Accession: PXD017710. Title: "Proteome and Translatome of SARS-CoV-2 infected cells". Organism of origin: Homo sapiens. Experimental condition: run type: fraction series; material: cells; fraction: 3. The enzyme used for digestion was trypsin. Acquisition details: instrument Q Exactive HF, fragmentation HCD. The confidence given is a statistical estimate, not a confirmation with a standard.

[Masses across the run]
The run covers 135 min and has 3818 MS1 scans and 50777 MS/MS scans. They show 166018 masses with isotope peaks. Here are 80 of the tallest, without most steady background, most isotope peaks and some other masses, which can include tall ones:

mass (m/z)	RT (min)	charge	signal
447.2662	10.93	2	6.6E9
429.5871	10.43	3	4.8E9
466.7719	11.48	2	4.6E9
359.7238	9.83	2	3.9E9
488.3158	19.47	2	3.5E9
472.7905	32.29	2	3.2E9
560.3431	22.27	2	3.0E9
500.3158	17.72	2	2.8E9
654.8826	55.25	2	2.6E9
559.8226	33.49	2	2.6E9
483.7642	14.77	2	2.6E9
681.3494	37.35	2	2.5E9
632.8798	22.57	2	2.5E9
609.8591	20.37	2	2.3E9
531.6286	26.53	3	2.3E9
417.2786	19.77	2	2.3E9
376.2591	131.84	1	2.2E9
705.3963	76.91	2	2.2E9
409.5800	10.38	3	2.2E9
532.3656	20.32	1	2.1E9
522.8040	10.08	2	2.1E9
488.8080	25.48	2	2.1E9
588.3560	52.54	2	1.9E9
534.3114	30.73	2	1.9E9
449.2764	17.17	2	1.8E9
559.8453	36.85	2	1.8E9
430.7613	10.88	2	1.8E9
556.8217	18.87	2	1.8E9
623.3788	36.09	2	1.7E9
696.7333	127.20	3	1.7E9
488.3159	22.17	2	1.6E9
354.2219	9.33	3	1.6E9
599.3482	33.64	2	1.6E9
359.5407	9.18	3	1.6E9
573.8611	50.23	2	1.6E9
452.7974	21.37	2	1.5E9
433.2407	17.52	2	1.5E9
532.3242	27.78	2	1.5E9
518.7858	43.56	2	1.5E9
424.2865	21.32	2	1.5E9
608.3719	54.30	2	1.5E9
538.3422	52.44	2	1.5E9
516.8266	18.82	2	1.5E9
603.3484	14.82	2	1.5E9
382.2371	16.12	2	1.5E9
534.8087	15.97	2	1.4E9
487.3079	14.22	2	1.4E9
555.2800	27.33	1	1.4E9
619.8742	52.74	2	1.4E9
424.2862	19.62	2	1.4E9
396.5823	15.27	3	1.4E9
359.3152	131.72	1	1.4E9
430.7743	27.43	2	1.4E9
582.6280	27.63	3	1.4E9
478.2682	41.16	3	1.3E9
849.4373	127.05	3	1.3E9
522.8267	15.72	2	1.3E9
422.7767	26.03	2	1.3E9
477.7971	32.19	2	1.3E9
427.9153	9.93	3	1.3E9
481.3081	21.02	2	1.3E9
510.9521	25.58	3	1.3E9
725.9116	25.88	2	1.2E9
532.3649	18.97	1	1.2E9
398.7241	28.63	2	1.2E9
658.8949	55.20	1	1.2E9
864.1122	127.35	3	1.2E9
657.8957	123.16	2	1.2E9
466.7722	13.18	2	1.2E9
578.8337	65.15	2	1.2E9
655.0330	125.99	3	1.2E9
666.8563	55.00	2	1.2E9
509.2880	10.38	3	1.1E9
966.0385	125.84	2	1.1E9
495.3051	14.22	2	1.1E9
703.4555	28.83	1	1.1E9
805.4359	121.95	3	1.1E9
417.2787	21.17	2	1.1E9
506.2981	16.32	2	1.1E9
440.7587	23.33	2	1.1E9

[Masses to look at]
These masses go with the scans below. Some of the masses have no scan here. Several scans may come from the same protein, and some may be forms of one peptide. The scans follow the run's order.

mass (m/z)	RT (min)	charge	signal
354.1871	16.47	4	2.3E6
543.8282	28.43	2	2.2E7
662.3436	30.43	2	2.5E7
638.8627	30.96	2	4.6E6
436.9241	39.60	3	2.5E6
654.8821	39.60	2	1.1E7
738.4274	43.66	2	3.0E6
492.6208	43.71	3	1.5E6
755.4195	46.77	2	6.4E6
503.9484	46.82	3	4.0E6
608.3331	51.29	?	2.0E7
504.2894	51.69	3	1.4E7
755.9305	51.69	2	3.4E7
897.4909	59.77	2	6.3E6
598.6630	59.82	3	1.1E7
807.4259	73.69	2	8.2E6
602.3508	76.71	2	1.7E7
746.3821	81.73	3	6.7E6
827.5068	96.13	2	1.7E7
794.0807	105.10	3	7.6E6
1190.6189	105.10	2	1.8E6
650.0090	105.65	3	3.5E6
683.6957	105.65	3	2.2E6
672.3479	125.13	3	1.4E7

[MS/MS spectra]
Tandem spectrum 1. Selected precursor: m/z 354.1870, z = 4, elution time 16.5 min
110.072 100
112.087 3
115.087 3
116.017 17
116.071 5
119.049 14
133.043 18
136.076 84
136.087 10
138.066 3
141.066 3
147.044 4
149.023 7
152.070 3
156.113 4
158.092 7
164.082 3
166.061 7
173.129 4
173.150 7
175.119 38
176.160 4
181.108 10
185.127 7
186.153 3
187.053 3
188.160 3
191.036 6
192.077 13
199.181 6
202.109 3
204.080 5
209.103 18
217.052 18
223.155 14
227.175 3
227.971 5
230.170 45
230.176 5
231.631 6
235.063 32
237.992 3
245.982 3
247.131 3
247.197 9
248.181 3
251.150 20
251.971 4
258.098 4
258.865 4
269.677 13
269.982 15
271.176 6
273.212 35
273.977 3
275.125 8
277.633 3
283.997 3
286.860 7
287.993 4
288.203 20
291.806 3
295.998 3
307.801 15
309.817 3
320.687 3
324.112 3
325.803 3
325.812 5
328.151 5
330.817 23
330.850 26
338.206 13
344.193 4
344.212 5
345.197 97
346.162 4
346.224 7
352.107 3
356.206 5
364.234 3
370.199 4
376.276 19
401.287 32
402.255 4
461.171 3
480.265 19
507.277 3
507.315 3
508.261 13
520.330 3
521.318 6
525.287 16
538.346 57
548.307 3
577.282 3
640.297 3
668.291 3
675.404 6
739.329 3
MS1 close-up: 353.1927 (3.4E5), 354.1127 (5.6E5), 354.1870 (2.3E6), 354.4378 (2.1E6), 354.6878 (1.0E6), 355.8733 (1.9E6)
Peak assignments: y(1)+ +R = 175.119; y(2)+ +I = 288.203; y(3)+ +L = 401.287; y(4)+ +H = 538.346; y(4)++ = 269.677; y(5)+ +H = 675.404; y(5)++ = 338.206; b(1)+ +[+229.1629]-D = 345.197; b(2)+ +Y = 508.261; b(3)+ +C[+57.0215] = 668.291; b(4)+ +A = 739.329; y(1)-NH3+ = 158.092; y(2)-NH3+ = 271.176; y(4)-NH3+ = 521.318; a(2)+ = 480.265; a(3)+ = 640.297; internal AH-CO = 181.108; internal LI-CO = 199.181; internal AH = 209.103; internal HL-CO = 223.155; internal LI = 227.175; internal HH-CO = 247.131; internal HL = 251.150; internal HH = 275.125; internal AHH = 346.162; internal HLI = 364.234; H immonium = 110.072; R-NH3 immonium = 112.087; C(cam) immonium = 133.043; Y immonium = 136.076; intact tag = 230.170
Sequence: [+229.1629]-DYC[+57.0215]AHHLIR, probability 99%
Source protein: NADH dehydrogenase [ubiquinone] 1 beta subcomplex subunit 7 (NDUFB7, P17568)

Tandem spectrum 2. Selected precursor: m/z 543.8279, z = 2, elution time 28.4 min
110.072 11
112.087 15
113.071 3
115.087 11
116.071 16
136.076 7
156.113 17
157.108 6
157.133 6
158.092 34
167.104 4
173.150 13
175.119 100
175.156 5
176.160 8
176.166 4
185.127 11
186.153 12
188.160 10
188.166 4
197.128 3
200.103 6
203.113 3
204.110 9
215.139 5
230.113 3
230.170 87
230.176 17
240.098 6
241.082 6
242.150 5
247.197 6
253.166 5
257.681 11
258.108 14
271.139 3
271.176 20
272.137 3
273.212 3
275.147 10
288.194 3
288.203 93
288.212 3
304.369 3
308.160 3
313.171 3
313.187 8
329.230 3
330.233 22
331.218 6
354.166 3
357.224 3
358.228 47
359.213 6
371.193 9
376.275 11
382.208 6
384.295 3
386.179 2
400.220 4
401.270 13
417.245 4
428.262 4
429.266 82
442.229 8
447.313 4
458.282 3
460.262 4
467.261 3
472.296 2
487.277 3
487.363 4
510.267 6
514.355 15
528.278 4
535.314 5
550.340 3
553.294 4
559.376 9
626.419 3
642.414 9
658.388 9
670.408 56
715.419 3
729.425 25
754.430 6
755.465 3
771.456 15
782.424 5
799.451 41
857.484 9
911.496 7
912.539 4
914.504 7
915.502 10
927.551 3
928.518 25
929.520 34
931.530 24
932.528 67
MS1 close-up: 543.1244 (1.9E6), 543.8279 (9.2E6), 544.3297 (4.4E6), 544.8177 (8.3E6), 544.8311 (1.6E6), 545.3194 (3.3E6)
Peak assignments: y(1)+ +R = 175.119; y(2)+ +L = 288.203; y(3)+ +E = 417.245; y(5)+ +IQ = 658.388; y(6)+ +A = 729.425; b(1)+ +[+229.1629]-Q = 358.228; b(2)+ +A = 429.266; b(4)+ +IQ = 670.408; b(5)+ +E = 799.451; b(6)+ +L = 912.539; y(1)-H2O+ = 157.108; y(1)-NH3+ = 158.092; y(2)-NH3+ = 271.176; y(3)-NH3+ = 400.220; y(4)-NH3+ = 528.278; b(5)-NH3+ = 782.424; a(1)+ = 330.233; a(2)+ = 401.270; a(3)+ = 514.355; a(4)+ = 642.414; a(5)+ = 771.456; p-NH3++ = 535.314; internal AI-CO = 157.133; internal AI = 185.127; internal QE-CO = 230.113; internal QE-H2O = 240.098; internal IQ = 242.150; internal QE = 258.108; internal AIQ = 313.187; internal IQE = 371.193; internal AIQE = 442.229; R-NH3 immonium = 112.087; intact tag = 230.170
Sequence: [+229.1629]-QAIQELR, probability 85%
Source protein: Large ribosomal subunit protein mL38 (MRPL38, Q96DV4) (or a close relative)

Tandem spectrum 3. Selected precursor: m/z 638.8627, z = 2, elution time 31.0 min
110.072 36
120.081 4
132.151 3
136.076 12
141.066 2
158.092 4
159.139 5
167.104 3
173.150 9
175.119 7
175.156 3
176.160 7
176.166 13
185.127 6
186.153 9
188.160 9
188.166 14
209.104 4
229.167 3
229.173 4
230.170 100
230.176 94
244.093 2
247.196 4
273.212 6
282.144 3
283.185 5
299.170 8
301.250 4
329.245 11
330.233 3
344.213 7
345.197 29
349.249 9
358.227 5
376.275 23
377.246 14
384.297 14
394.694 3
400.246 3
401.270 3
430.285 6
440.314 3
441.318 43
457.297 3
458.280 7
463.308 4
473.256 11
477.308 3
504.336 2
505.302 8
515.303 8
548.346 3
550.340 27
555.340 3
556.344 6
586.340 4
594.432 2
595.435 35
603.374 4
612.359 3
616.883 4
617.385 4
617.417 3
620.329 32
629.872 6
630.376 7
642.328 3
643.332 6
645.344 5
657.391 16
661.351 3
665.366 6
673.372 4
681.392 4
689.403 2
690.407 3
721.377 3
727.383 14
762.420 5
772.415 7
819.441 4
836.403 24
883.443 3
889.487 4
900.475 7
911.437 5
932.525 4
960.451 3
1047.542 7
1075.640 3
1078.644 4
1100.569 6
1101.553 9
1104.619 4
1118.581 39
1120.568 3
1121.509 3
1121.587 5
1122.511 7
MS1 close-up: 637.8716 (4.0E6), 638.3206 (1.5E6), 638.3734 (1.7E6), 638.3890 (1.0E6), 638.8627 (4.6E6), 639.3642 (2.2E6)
Peak assignments: y(1)+ +K[+229.1629] = 376.275; y(2)+ +S = 463.308; y(3)+ +S = 550.340; y(4)+ +N[+0.9840] = 665.366; y(5)+ +P = 762.420; y(6)+ +G = 819.441; y(7)+ +L = 932.525; b(1)+ +[+229.1629]-D = 345.197; b(2)+ +L = 458.280; b(3)+ +G = 515.303; b(4)+ +P = 612.359; b(5)+ +N[+0.9840] = 727.383; b(7)-H2O+ = 883.443; a(2)+ = 430.285; intact tag = 230.170
Sequence: [+229.1629]-DLGPN[+0.9840]SSK[+229.1629], probability 90%
Source protein: Calpain-1 catalytic subunit (CAPN1, P07384)

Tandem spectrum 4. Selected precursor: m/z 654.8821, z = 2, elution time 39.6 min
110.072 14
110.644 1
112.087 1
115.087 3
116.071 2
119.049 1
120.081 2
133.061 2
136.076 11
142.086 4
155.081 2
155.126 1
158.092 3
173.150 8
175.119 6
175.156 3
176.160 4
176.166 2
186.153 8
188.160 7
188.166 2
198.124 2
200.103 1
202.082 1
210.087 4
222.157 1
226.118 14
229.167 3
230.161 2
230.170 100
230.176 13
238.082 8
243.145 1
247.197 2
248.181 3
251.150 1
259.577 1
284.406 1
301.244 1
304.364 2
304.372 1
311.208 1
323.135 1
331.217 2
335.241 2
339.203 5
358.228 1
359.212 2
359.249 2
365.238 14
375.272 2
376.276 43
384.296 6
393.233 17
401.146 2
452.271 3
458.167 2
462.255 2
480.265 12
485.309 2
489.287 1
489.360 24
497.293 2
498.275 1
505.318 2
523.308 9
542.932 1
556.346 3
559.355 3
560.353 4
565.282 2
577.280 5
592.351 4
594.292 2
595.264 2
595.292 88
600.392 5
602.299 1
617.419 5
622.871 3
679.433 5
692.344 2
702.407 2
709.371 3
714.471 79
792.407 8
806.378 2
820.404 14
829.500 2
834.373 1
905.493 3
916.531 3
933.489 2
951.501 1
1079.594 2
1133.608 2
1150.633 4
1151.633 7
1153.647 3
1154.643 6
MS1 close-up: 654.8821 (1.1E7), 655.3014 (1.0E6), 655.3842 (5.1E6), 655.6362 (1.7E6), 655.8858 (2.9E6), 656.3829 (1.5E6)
Peak assignments: y(1)+ +K[+229.1629] = 376.276; y(2)+ +I = 489.360; y(3)+ +Q = 617.419; y(4)+ +P = 714.471; y(5)+ +D = 829.500; y(6)+ +S = 916.531; b(1)+ +[+229.1629]-Y = 393.233; b(2)+ +S = 480.265; b(3)+ +D = 595.292; b(4)+ +P = 692.344; b(5)+ +Q = 820.404; b(6)+ +I = 933.489; y(1)-NH3+ = 359.249; y(3)-NH3+ = 600.392; b(2)-H2O+ = 462.255; b(3)-H2O+ = 577.280; a(1)+ = 365.238; a(2)+ = 452.271; a(5)+ = 792.407; a(6)+ = 905.493; internal PQ-CO = 198.124; internal PQ = 226.118; internal PQI = 339.203; Y immonium = 136.076; intact tag = 230.170
Sequence: [+229.1629]-YSDPQIK[+229.1629], probability 99%
Source protein: Dedicator of cytokinesis protein 7 (DOCK7, Q96N67)

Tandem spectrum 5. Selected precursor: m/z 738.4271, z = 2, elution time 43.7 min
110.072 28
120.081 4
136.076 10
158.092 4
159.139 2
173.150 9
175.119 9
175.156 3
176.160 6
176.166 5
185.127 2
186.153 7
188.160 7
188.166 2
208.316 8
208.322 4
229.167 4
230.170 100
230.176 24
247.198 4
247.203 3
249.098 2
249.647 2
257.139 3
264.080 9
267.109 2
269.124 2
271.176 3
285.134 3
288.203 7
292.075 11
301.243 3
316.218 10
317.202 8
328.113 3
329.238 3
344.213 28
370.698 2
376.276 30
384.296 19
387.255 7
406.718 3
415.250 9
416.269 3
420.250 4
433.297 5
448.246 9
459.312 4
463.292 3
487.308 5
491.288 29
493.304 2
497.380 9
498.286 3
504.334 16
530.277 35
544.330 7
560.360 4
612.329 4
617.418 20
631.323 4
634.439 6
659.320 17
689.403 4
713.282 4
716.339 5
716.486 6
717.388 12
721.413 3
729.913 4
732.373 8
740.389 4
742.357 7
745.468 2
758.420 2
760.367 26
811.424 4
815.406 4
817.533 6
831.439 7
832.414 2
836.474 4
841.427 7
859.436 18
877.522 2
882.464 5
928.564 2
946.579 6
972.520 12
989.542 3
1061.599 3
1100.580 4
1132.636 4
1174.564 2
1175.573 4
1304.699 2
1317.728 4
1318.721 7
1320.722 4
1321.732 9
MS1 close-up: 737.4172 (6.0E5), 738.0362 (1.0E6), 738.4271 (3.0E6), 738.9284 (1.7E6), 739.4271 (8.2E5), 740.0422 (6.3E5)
Peak assignments: y(1)+ +K[+229.1629] = 376.276; y(2)+ +Q = 504.334; y(3)+ +L = 617.418; y(4)+ +V = 716.486; y(5)+ +T = 817.533; y(6)+ +E = 946.579; y(7)+ +D = 1061.599; y(8)+ +A = 1132.636; b(1)+ +[+229.1629]-N = 344.213; b(2)+ +A = 415.250; b(3)+ +D = 530.277; b(4)+ +E = 659.320; b(5)+ +T = 760.367; b(6)+ +V = 859.436; b(7)+ +L = 972.520; b(8)+ +Q = 1100.580; y(2)-NH3+ = 487.308; y(6)-H2O+ = 928.564; b(5)-H2O+ = 742.357; b(6)-H2O+ = 841.427; a(1)+ = 316.218; a(2)+ = 387.255; a(4)+ = 631.323; a(5)+ = 732.373; a(6)+ = 831.439; p-NH3++ = 729.913; intact tag = 230.170
Sequence: [+229.1629]-NADETVLQK[+229.1629], probability 99%
Source protein: Dedicator of cytokinesis protein 7 (DOCK7, Q96N67)
Further peaks fit a co-eluting peptide: [+229.1629]-NPGNQAAYEHFETM[+15.9949]K[+229.1629], charge 3, m/z 737.70; its peaks: b(3)+ = 498.286; b(4)+ = 612.329; b(5)+ = 740.389; b(6)+ = 811.424; b(7)+ = 882.464; b(9)+ = 1174.564

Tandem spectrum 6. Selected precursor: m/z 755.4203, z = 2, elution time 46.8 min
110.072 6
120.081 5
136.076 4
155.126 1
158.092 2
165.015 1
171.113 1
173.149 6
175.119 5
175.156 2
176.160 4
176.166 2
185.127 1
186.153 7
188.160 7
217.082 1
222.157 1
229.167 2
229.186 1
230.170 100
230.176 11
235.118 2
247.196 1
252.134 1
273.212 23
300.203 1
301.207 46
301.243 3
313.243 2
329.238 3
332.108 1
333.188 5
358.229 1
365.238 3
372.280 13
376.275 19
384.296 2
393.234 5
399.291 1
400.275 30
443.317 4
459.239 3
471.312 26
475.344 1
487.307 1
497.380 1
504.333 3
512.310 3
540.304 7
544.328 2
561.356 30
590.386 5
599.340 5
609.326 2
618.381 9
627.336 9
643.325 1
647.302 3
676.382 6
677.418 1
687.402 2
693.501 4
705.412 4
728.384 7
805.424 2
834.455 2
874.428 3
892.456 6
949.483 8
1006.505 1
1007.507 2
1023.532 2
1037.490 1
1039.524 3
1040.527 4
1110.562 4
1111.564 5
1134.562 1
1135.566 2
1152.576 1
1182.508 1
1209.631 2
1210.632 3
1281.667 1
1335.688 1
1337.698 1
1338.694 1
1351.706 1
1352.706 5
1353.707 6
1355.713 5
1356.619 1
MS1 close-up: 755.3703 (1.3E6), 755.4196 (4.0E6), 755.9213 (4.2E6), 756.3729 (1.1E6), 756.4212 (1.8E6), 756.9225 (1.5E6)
Peak assignments: y(1)+ +K[+229.1629] = 376.275; y(2)+ +Q = 504.333; y(3)+ +G = 561.356; y(4)+ +D = 676.382; y(5)+ +E = 805.424; y(6)+ +S = 892.456; y(7)+ +F = 1039.524; y(8)+ +A = 1110.562; y(9)+ +V = 1209.631; b(1)+ +[+229.1629]-A = 301.207; b(2)+ +V = 400.275; b(3)+ +A = 471.312; b(4)+ +F = 618.381; b(5)+ +S = 705.412; b(6)+ +E = 834.455; b(7)+ +D = 949.483; b(8)+ +G = 1006.505; b(9)+ +Q = 1134.562; y(2)-NH3+ = 487.307; y(3)-NH3+ = 544.328; b(5)-H2O+ = 687.402; a(1)+ = 273.212; a(2)+ = 372.280; a(3)+ = 443.317; a(4)+ = 590.386; a(5)+ = 677.418; internal VA = 171.113; internal SE = 217.082; internal SED = 332.108; F immonium = 120.081; intact tag = 230.170; y(7)+ isotope = 1040.527; y(8)+ isotope = 1111.564; b(9)+ isotope = 1135.566
Sequence: [+229.1629]-AVAFSEDGQK[+229.1629], probability 99%
Source protein: WD repeat-containing protein 55 (WDR55, Q9H6Y2)

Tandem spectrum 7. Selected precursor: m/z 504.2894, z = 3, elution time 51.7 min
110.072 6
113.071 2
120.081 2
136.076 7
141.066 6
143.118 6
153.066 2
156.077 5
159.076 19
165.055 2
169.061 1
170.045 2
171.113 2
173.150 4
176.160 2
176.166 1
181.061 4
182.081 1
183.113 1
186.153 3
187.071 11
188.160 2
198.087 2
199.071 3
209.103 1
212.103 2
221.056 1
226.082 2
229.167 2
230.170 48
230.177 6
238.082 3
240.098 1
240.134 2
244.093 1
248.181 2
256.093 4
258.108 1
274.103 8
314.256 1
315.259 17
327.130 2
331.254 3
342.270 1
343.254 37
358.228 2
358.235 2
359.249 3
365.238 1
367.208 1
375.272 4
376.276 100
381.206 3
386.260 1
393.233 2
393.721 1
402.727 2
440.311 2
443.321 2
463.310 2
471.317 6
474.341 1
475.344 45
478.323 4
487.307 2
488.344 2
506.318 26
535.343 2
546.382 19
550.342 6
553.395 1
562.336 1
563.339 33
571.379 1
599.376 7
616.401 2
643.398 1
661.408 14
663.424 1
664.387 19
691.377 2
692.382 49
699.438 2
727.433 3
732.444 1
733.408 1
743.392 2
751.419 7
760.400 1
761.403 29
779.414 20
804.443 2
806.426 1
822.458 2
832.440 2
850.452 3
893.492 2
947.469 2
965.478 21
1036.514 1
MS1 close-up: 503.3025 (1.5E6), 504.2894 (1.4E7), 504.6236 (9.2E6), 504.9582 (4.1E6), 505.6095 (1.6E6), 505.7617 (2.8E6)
Peak assignments: y(1)+ +K[+229.1629] = 376.276; y(2)+ +V = 475.344; y(3)+ +A = 546.382; y(4)+ +D = 661.408; y(5)+ +A = 732.444; b(1)+ +[+229.1629]-I = 343.254; b(2)+ +Y = 506.318; b(3)+ +G = 563.339; b(4)+ +E = 692.382; b(5)+ +S = 779.414; b(6)+ +A = 850.452; b(7)+ +D = 965.478; b(8)+ +A = 1036.514; y(1)-NH3+ = 359.249; y(4)-H2O+ = 643.398; b(5)-H2O+ = 761.403; b(6)-H2O+ = 832.440; b(7)-H2O+ = 947.469; a(1)+ = 315.259; a(2)+ = 478.323; a(3)+ = 535.343; a(4)+ = 664.387; a(5)+ = 751.419; a(6)+ = 822.458; internal SA-H2O = 141.066; internal AV-CO = 143.118; internal SA = 159.076; internal GE-H2O = 169.061; internal AV = 171.113; internal GE = 187.071; internal GES-H2O = 256.093; internal ADA = 258.108; internal GES = 274.103; Y immonium = 136.076; intact tag = 230.170
Sequence: [+229.1629]-IYGESADAVK[+229.1629], probability 99%
Source protein: RNA-binding protein FXR1 (FXR1, P51114)

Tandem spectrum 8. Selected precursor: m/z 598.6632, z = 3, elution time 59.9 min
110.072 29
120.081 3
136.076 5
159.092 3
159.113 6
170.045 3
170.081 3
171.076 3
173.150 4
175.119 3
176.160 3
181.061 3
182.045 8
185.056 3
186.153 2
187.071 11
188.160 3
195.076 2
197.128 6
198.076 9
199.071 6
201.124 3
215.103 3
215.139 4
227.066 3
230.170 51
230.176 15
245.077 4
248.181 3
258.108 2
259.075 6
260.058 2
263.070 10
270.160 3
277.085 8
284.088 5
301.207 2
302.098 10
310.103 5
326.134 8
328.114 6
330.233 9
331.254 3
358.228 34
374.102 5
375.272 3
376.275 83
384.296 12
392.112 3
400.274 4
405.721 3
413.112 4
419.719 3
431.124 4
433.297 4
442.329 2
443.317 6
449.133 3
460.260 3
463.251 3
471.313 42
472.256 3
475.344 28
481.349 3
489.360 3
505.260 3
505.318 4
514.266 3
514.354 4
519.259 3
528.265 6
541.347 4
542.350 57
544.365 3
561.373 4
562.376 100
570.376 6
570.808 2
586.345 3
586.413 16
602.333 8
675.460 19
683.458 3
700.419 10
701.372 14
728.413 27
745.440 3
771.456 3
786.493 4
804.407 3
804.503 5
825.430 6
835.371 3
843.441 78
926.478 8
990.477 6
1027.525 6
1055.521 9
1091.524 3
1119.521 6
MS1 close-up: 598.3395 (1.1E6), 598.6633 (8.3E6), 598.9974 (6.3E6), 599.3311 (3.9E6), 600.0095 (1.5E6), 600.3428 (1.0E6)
Peak assignments: y(1)+ +K[+229.1629] = 376.275; y(2)+ +V = 475.344; y(3)+ +S = 562.376; y(4)+ +I = 675.460; y(5)+ +E = 804.503; b(1)+ +[+229.1629]-Q = 358.228; b(2)+ +L = 471.313; b(3)+ +A = 542.350; b(5)+ +GE = 728.413; b(6)+ +D = 843.441; b(7)+ +M[+15.9949] = 990.477; b(8)+ +E = 1119.521; y(3)-H2O+ = 544.365; y(5)-H2O+ = 786.493; b(6)-H2O+ = 825.430; b(7)-CH4SO+ = 926.478; b(8)-CH4SO+ = 1055.521; a(1)+ = 330.233; a(2)+ = 443.317; a(3)+ = 514.354; a(5)+ = 700.419; a(8)+ = 1091.524; internal GE = 187.071; internal IS = 201.124; internal ED-H2O = 227.066; internal ED = 245.077; internal AGE = 258.108; internal M[+15.9949]E-H2O = 259.075; internal DM[+15.9949] = 263.070; internal M[+15.9949]E = 277.085; internal GED-H2O = 284.088; internal GED = 302.098; internal EDM[+15.9949]-H2O = 374.102; internal EDM[+15.9949] = 392.112; internal GEDM[+15.9949] = 449.133; intact tag = 230.170
Sequence: [+229.1629]-QLAGEDM[+15.9949]EISVK[+229.1629], probability 99%
Source protein: Calpain-1 catalytic subunit (CAPN1, P07384)

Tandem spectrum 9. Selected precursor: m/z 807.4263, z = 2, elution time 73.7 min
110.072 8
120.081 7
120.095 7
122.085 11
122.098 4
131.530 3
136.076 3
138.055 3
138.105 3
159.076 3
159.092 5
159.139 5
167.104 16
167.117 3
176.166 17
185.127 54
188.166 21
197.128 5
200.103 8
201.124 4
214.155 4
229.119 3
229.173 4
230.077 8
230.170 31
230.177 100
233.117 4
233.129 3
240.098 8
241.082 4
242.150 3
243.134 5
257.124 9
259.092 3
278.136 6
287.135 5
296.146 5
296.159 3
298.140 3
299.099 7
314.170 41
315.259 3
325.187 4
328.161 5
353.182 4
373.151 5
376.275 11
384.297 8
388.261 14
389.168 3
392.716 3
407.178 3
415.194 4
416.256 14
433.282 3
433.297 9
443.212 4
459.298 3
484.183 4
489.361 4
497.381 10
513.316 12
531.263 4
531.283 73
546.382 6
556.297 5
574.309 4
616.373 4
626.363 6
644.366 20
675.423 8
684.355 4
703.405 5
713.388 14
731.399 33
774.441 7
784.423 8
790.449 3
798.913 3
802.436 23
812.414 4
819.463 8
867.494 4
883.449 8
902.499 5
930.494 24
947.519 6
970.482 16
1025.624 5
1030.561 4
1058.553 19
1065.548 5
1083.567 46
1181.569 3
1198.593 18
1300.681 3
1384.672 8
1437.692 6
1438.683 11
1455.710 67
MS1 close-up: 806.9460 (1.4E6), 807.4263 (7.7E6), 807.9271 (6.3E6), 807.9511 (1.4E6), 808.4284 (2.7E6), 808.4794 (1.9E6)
Peak assignments: none
Sequence: unassigned

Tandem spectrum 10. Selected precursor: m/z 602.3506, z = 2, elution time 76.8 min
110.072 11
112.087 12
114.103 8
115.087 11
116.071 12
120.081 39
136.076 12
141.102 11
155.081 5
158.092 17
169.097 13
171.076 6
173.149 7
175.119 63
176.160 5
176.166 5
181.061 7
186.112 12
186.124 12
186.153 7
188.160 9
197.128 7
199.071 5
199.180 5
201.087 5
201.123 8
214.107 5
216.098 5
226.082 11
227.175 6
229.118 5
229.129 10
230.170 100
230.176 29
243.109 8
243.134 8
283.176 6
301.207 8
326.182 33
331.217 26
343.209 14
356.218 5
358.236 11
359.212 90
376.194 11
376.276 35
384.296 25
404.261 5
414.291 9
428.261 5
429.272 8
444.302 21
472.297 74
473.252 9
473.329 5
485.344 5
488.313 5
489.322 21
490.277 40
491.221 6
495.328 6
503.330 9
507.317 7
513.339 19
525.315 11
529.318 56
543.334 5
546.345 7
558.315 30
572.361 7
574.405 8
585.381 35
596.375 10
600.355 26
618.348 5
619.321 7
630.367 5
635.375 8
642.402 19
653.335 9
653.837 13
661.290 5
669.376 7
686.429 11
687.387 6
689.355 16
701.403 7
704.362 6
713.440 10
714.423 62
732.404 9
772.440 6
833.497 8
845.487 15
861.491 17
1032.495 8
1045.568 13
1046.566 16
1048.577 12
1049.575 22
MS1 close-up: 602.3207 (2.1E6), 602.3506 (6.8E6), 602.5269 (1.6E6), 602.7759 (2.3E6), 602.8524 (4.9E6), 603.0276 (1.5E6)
Peak assignments: y(1)+ +R = 175.119; y(3)+ +PA = 343.209; y(4)+ +F = 490.277; y(5)+ +E = 619.321; y(6)+ +L = 732.404; y(7)+ +I = 845.487; b(1)+ +[+229.1629]-E = 359.212; b(2)+ +I = 472.297; b(3)+ +L = 585.381; b(4)+ +E = 714.423; b(5)+ +F = 861.491; y(1)-NH3+ = 158.092; y(2)-NH3+ = 229.129; y(3)-NH3+ = 326.182; y(4)-NH3+ = 473.252; a(1)+ = 331.217; a(2)+ = 444.302; a(4)+ = 686.429; a(5)+ = 833.497; internal ILE = 356.218; R-NH3 immonium = 112.087; F immonium = 120.081; intact tag = 230.170
Sequence: [+229.1629]-EILEFPAR, probability 99%
Source protein: Dedicator of cytokinesis protein 7 (DOCK7, Q96N67) (or a close relative)

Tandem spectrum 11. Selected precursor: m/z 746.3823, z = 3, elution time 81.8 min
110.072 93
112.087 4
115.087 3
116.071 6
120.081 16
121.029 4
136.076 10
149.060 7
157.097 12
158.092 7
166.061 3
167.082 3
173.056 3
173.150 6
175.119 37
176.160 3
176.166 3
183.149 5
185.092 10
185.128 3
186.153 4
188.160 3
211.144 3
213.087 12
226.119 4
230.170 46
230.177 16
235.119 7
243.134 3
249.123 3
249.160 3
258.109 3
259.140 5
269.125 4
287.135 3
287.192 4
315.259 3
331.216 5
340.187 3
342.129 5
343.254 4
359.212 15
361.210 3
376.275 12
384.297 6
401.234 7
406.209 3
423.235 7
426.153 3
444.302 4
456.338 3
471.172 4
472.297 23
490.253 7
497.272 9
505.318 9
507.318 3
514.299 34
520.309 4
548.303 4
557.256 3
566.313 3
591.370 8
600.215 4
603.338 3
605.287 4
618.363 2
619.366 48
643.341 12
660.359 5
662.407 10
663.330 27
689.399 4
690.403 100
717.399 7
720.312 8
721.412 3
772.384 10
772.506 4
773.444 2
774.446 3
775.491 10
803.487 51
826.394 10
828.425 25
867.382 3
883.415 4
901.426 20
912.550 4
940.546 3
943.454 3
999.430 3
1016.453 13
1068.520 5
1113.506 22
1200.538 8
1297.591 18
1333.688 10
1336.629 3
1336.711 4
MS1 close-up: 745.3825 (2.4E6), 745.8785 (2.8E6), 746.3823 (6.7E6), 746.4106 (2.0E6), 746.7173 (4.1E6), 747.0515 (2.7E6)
Peak assignments: y(1)+ +R = 175.119; y(4)+ +PIE = 514.299; y(5)+ +E = 643.341; y(6)+ +E = 772.384; y(7)+ +E = 901.426; y(8)+ +D = 1016.453; y(9)+ +P = 1113.506; y(9)++ = 557.256; y(10)+ +S = 1200.538; y(11)+ +P = 1297.591; y(15)++ = 883.415; b(1)+ +[+229.1629]-E = 359.212; b(2)+ +L = 472.297; b(3)+ +F = 619.366; b(4)+ +A = 690.403; b(5)+ +L = 803.487; b(6)+ +H = 940.546; b(10)+ = 1336.711; y(1)-NH3+ = 158.092; y(2)-NH3+ = 287.135; y(4)-NH3+ = 497.272; y(8)-NH3+ = 999.430; a(1)+ = 331.216; a(2)+ = 444.302; a(3)+ = 591.370; a(4)+ = 662.407; a(5)+ = 775.491; a(6)+ = 912.550; internal PS-CO = 157.097; internal PS-H2O = 167.082; internal PI-CO = 183.149; internal PS = 185.092; internal AL = 185.128; internal PI = 211.144; internal PD = 213.087; internal HP = 235.119; internal IE = 243.134; internal EPI = 340.187; internal PDE = 342.129; internal PDEE = 471.172; internal PDEEE = 600.215; H immonium = 110.072; R-NH3 immonium = 112.087; F immonium = 120.081; intact tag = 230.170
Sequence: [+229.1629]-ELFALHPSPDEEEPIER, probability 99%
Source protein: Dedicator of cytokinesis protein 7 (DOCK7, Q96N67)

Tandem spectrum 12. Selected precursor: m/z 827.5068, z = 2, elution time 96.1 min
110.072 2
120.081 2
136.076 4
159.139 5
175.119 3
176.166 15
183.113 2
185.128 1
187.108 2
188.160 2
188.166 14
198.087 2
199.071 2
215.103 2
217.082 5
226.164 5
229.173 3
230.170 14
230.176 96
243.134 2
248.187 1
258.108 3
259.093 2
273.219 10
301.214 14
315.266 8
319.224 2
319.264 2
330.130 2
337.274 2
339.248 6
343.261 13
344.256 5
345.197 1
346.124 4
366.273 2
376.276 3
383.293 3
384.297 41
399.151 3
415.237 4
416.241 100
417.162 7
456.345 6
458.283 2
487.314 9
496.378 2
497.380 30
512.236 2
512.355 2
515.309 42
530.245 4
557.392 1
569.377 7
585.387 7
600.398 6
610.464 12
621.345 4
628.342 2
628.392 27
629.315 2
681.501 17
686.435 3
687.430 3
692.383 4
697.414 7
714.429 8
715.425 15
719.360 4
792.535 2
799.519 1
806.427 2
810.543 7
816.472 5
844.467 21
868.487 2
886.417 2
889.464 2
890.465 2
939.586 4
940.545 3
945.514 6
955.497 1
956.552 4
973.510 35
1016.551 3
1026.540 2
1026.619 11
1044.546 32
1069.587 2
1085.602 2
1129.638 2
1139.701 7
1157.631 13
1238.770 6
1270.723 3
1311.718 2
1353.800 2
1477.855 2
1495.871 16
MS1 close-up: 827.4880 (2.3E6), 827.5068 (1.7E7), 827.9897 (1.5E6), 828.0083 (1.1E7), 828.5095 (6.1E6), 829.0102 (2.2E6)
Peak assignments: none
Sequence: unknown

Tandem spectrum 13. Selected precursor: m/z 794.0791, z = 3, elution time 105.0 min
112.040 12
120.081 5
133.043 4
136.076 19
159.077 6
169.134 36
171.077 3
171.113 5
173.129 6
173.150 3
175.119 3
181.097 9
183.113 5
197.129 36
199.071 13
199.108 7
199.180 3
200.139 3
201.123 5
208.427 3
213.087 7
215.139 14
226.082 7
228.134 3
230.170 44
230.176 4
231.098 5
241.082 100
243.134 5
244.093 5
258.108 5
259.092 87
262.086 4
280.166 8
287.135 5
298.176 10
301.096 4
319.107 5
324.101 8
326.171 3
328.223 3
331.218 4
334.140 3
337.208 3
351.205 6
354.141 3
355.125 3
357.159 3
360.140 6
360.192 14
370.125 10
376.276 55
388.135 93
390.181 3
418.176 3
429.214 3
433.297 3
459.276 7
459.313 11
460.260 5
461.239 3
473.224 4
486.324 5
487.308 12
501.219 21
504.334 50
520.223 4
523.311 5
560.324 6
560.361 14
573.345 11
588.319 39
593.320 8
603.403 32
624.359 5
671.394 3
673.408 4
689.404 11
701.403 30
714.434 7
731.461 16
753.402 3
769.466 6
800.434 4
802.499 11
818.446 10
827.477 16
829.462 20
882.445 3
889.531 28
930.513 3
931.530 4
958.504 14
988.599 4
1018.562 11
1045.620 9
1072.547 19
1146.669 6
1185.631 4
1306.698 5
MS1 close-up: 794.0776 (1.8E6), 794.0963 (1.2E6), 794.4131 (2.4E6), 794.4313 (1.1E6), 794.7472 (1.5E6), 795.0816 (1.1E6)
Peak assignments: y(1)+ +K[+229.1629] = 376.276; y(2)+ +Q = 504.334; y(3)+ +V = 603.403; y(4)+ +Q = 731.461; y(5)+ +A = 802.499; y(6)+ +S = 889.531; y(7)+ +V = 988.599; y(8)+ +G = 1045.620; y(8)++ = 523.311; y(9)+ +T = 1146.669; y(10)+ +C[+57.0215] = 1306.698; b(2)+ +[+42.0106]-SE = 259.092; b(3)+ +E = 388.135; b(4)+ +I = 501.219; y(2)-H2O+ = 486.324; y(2)-NH3+ = 487.308; y(4)-NH3+ = 714.434; b(2)-H2O+ = 241.082; b(3)-H2O+ = 370.125; a(2)+ = 231.098; a(3)+ = 360.140; a(4)+ = 473.224; internal TG = 159.077; internal PV-CO = 169.134; internal TP-CO = 171.113; internal TP-H2O = 181.097; internal PV = 197.129; internal TP = 199.108; internal QV-CO = 200.139; internal IT = 215.139; internal QV = 228.134; internal EI = 243.134; internal C[+57.0215]T = 262.086; internal TPV-H2O = 280.166; internal SAQ = 287.135; internal TPV = 298.176; internal C[+57.0215]TG-H2O = 301.096; internal C[+57.0215]TG = 319.107; internal YC[+57.0215] = 324.101; internal IIT = 328.223; internal PVY = 360.192; internal C[+57.0215]TGV = 418.176; internal TPVY = 461.239; internal PVYC[+57.0215] = 520.223; C(cam) immonium = 133.043; Y immonium = 136.076; intact tag = 230.170
Sequence: [+42.0106]-SEEIITPVYC[+57.0215]TGVSAQVQK[+229.1629], probability 99%
Source protein: Calpain-1 catalytic subunit (CAPN1, P07384)

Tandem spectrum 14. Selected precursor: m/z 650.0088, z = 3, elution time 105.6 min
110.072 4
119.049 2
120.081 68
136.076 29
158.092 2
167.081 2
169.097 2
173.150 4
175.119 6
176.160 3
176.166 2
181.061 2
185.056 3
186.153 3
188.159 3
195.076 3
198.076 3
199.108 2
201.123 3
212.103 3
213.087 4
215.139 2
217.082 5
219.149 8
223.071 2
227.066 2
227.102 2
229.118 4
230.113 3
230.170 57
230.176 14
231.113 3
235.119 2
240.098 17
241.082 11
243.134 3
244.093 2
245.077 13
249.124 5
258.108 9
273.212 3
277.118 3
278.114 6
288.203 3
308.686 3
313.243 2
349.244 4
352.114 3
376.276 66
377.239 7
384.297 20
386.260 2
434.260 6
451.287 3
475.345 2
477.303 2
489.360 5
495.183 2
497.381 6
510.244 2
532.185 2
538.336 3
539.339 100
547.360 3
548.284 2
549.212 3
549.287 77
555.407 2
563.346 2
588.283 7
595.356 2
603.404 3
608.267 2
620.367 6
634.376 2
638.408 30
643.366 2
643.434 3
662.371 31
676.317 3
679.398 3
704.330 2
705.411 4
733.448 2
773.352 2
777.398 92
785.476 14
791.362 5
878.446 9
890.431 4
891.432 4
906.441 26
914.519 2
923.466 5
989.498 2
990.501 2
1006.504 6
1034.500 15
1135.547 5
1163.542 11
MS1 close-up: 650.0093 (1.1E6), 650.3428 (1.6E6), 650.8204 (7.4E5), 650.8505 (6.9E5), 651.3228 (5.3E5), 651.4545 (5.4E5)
Peak assignments: y(1)+ +K[+229.1629] = 376.276; y(2)+ +Y = 539.339; y(3)+ +V = 638.408; y(4)+ +F = 785.476; y(5)+ +E = 914.519; b(1)+ +[+229.1629]-F = 377.239; b(2)+ +G = 434.260; b(3)+ +D = 549.287; b(4)+ +L = 662.371; b(5)+ +D = 777.398; b(6)+ +E = 906.441; b(7)+ +Q = 1034.500; b(8)+ +E = 1163.542; a(1)+ = 349.244; a(4)+ = 634.376; a(6)+ = 878.446; a(7)+ = 1006.504; a(8)+ = 1135.547; internal DL-CO = 201.123; internal DE-CO = 217.082; internal DE-H2O = 227.066; internal DL = 229.118; internal EQ-CO = 230.113; internal EQ-H2O = 240.098; internal DE = 245.077; internal EF-CO = 249.124; internal EQ = 258.108; internal EF = 277.118; F immonium = 120.081; Y immonium = 136.076; intact tag = 230.170
Sequence: [+229.1629]-FGDLDEQEFVYK[+229.1629], probability 99%
Source protein: Dedicator of cytokinesis protein 7 (DOCK7, Q96N67) (or a close relative)

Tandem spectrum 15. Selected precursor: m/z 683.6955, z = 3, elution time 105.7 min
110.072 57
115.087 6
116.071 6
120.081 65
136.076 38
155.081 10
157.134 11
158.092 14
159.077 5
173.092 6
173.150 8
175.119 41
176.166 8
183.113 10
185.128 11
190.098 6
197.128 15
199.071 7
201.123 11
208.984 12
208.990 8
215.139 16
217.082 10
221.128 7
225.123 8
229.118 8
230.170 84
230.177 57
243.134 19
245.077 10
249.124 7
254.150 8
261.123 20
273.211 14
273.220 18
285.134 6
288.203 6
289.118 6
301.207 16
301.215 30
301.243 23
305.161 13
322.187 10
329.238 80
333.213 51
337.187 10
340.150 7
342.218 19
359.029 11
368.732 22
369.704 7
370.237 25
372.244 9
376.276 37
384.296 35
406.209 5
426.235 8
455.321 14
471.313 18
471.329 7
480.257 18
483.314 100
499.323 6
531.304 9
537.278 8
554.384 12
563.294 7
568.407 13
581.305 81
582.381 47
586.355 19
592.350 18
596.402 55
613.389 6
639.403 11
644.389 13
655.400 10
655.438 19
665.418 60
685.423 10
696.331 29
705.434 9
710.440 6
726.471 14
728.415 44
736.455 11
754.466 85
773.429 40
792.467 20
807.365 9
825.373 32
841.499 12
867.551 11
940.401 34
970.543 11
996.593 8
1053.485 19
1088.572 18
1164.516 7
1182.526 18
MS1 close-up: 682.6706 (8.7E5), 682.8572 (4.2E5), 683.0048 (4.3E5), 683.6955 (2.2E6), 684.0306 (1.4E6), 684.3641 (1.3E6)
Peak assignments: y(1)+ +R = 175.119; y(2)+ +F = 322.187; y(4)+ +GT = 480.257; y(5)+ +T = 581.305; y(6)+ +D = 696.331; y(7)+ +E = 825.373; y(8)+ +D = 940.401; y(9)+ +L = 1053.485; y(10)+ +E = 1182.526; b(1)+ +[+229.1629]-V = 329.238; b(3)+ +PG = 483.314; b(4)+ +V = 582.381; b(6)+ +TA = 754.466; b(7)+ +I = 867.551; b(8)+ +E = 996.593; y(1)-NH3+ = 158.092; y(2)-NH3+ = 305.161; y(3)-NH3+ = 406.209; y(5)-H2O+ = 563.294; y(7)-H2O+ = 807.365; y(10)-H2O+ = 1164.516; b(5)-H2O+ = 665.418; b(6)-H2O+ = 736.455; a(1)+ = 301.243; a(3)+ = 455.321; a(4)+ = 554.384; a(6)+ = 726.471; internal PG = 155.081; internal AI-CO = 157.134; internal TG = 159.077; internal TA = 173.092; internal VT-H2O = 183.113; internal AI = 185.128; internal DT-H2O = 199.071; internal VT = 201.123; internal IE-CO = 215.139; internal DT = 217.082; internal TF-CO = 221.128; internal IE-H2O = 225.123; internal LD = 229.118; internal IE = 243.134; internal DE = 245.077; internal TF = 249.124; internal PGV = 254.150; internal PGVTA = 426.235; F immonium = 120.081; intact tag = 230.170
Sequence: [+229.1629]-VPGVTAIELDEDTGTFR, probability 99%
Source protein: RNA-binding protein FXR1 (FXR1, P51114)

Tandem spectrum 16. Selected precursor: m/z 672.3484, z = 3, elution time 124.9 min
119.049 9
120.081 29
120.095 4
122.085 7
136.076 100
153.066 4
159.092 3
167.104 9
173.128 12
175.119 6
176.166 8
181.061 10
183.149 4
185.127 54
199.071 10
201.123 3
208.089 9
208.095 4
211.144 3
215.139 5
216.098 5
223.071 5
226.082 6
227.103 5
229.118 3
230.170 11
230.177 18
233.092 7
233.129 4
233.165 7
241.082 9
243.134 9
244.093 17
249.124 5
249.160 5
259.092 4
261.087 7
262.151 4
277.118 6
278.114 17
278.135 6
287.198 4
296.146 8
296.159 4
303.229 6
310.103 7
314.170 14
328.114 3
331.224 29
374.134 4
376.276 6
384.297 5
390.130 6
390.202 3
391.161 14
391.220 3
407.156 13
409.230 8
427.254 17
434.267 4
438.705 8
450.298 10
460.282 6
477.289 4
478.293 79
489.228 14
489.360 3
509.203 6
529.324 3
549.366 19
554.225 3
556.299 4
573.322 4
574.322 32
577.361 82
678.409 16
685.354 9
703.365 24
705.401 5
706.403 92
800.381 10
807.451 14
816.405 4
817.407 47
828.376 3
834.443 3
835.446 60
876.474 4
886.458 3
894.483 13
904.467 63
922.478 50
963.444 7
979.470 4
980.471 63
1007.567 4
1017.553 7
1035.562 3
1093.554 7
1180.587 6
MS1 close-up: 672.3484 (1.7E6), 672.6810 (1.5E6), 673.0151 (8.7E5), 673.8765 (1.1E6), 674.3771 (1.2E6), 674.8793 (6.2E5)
Peak assignments: none
Sequence: no reliable match

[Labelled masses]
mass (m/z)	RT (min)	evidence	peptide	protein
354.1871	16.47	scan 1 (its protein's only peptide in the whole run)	[+229.1629]-DYC[+57.0215]AHHLIR	NDUFB7 (rests on one peptide)
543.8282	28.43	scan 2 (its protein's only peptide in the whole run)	[+229.1629]-QAIQELR	MRPL38 (or a close relative) (rests on one peptide)
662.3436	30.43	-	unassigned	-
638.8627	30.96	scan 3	[+229.1629]-DLGPN[+0.9840]SSK[+229.1629]	CAPN1
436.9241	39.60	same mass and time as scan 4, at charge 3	[+229.1629]-YSDPQIK[+229.1629]	DOCK7
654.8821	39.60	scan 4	[+229.1629]-YSDPQIK[+229.1629]	DOCK7
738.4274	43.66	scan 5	[+229.1629]-NADETVLQK[+229.1629]	DOCK7
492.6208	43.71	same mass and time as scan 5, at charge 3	[+229.1629]-NADETVLQK[+229.1629]	DOCK7
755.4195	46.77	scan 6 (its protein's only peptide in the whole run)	[+229.1629]-AVAFSEDGQK[+229.1629]	WDR55 (rests on one peptide)
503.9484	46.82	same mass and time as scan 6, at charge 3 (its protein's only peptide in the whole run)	[+229.1629]-AVAFSEDGQK[+229.1629]	WDR55 (rests on one peptide)
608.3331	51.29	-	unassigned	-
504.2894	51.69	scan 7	[+229.1629]-IYGESADAVK[+229.1629]	FXR1
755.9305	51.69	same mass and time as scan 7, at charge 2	[+229.1629]-IYGESADAVK[+229.1629]	FXR1
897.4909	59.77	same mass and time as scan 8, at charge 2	[+229.1629]-QLAGEDM[+15.9949]EISVK[+229.1629]	CAPN1
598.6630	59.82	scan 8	[+229.1629]-QLAGEDM[+15.9949]EISVK[+229.1629]	CAPN1
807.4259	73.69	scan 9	unassigned	-
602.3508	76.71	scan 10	[+229.1629]-EILEFPAR	DOCK7 (or a close relative)
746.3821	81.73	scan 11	[+229.1629]-ELFALHPSPDEEEPIER	DOCK7
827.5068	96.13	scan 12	unassigned	-
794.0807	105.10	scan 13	[+42.0106]-SEEIITPVYC[+57.0215]TGVSAQVQK[+229.1629]	CAPN1
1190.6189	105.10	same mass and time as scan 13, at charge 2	[+42.0106]-SEEIITPVYC[+57.0215]TGVSAQVQK[+229.1629]	CAPN1
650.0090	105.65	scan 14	[+229.1629]-FGDLDEQEFVYK[+229.1629]	DOCK7 (or a close relative)
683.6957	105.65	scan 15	[+229.1629]-VPGVTAIELDEDTGTFR	FXR1
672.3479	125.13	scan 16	unassigned	-

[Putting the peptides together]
- Scans 3, 8 and 13: 3 peptides of Calpain-1 catalytic subunit (CAPN1, P07384). These scans cover residues 2-20, 72-79 and 553-564 of its 714 residues.
- Scans 4, 5, 10, 11 and 14: 5 peptides of Dedicator of cytokinesis protein 7 (DOCK7, Q96N67). These scans cover residues 234-250, 544-551, 1229-1235, 1338-1346 and 1852-1863 of its 2140 residues. 2 of the peptides could also come from a close relative.
- Scans 7 and 15: 2 peptides of RNA-binding protein FXR1 (FXR1, P51114). These scans cover residues 247-273 of its 621 residues.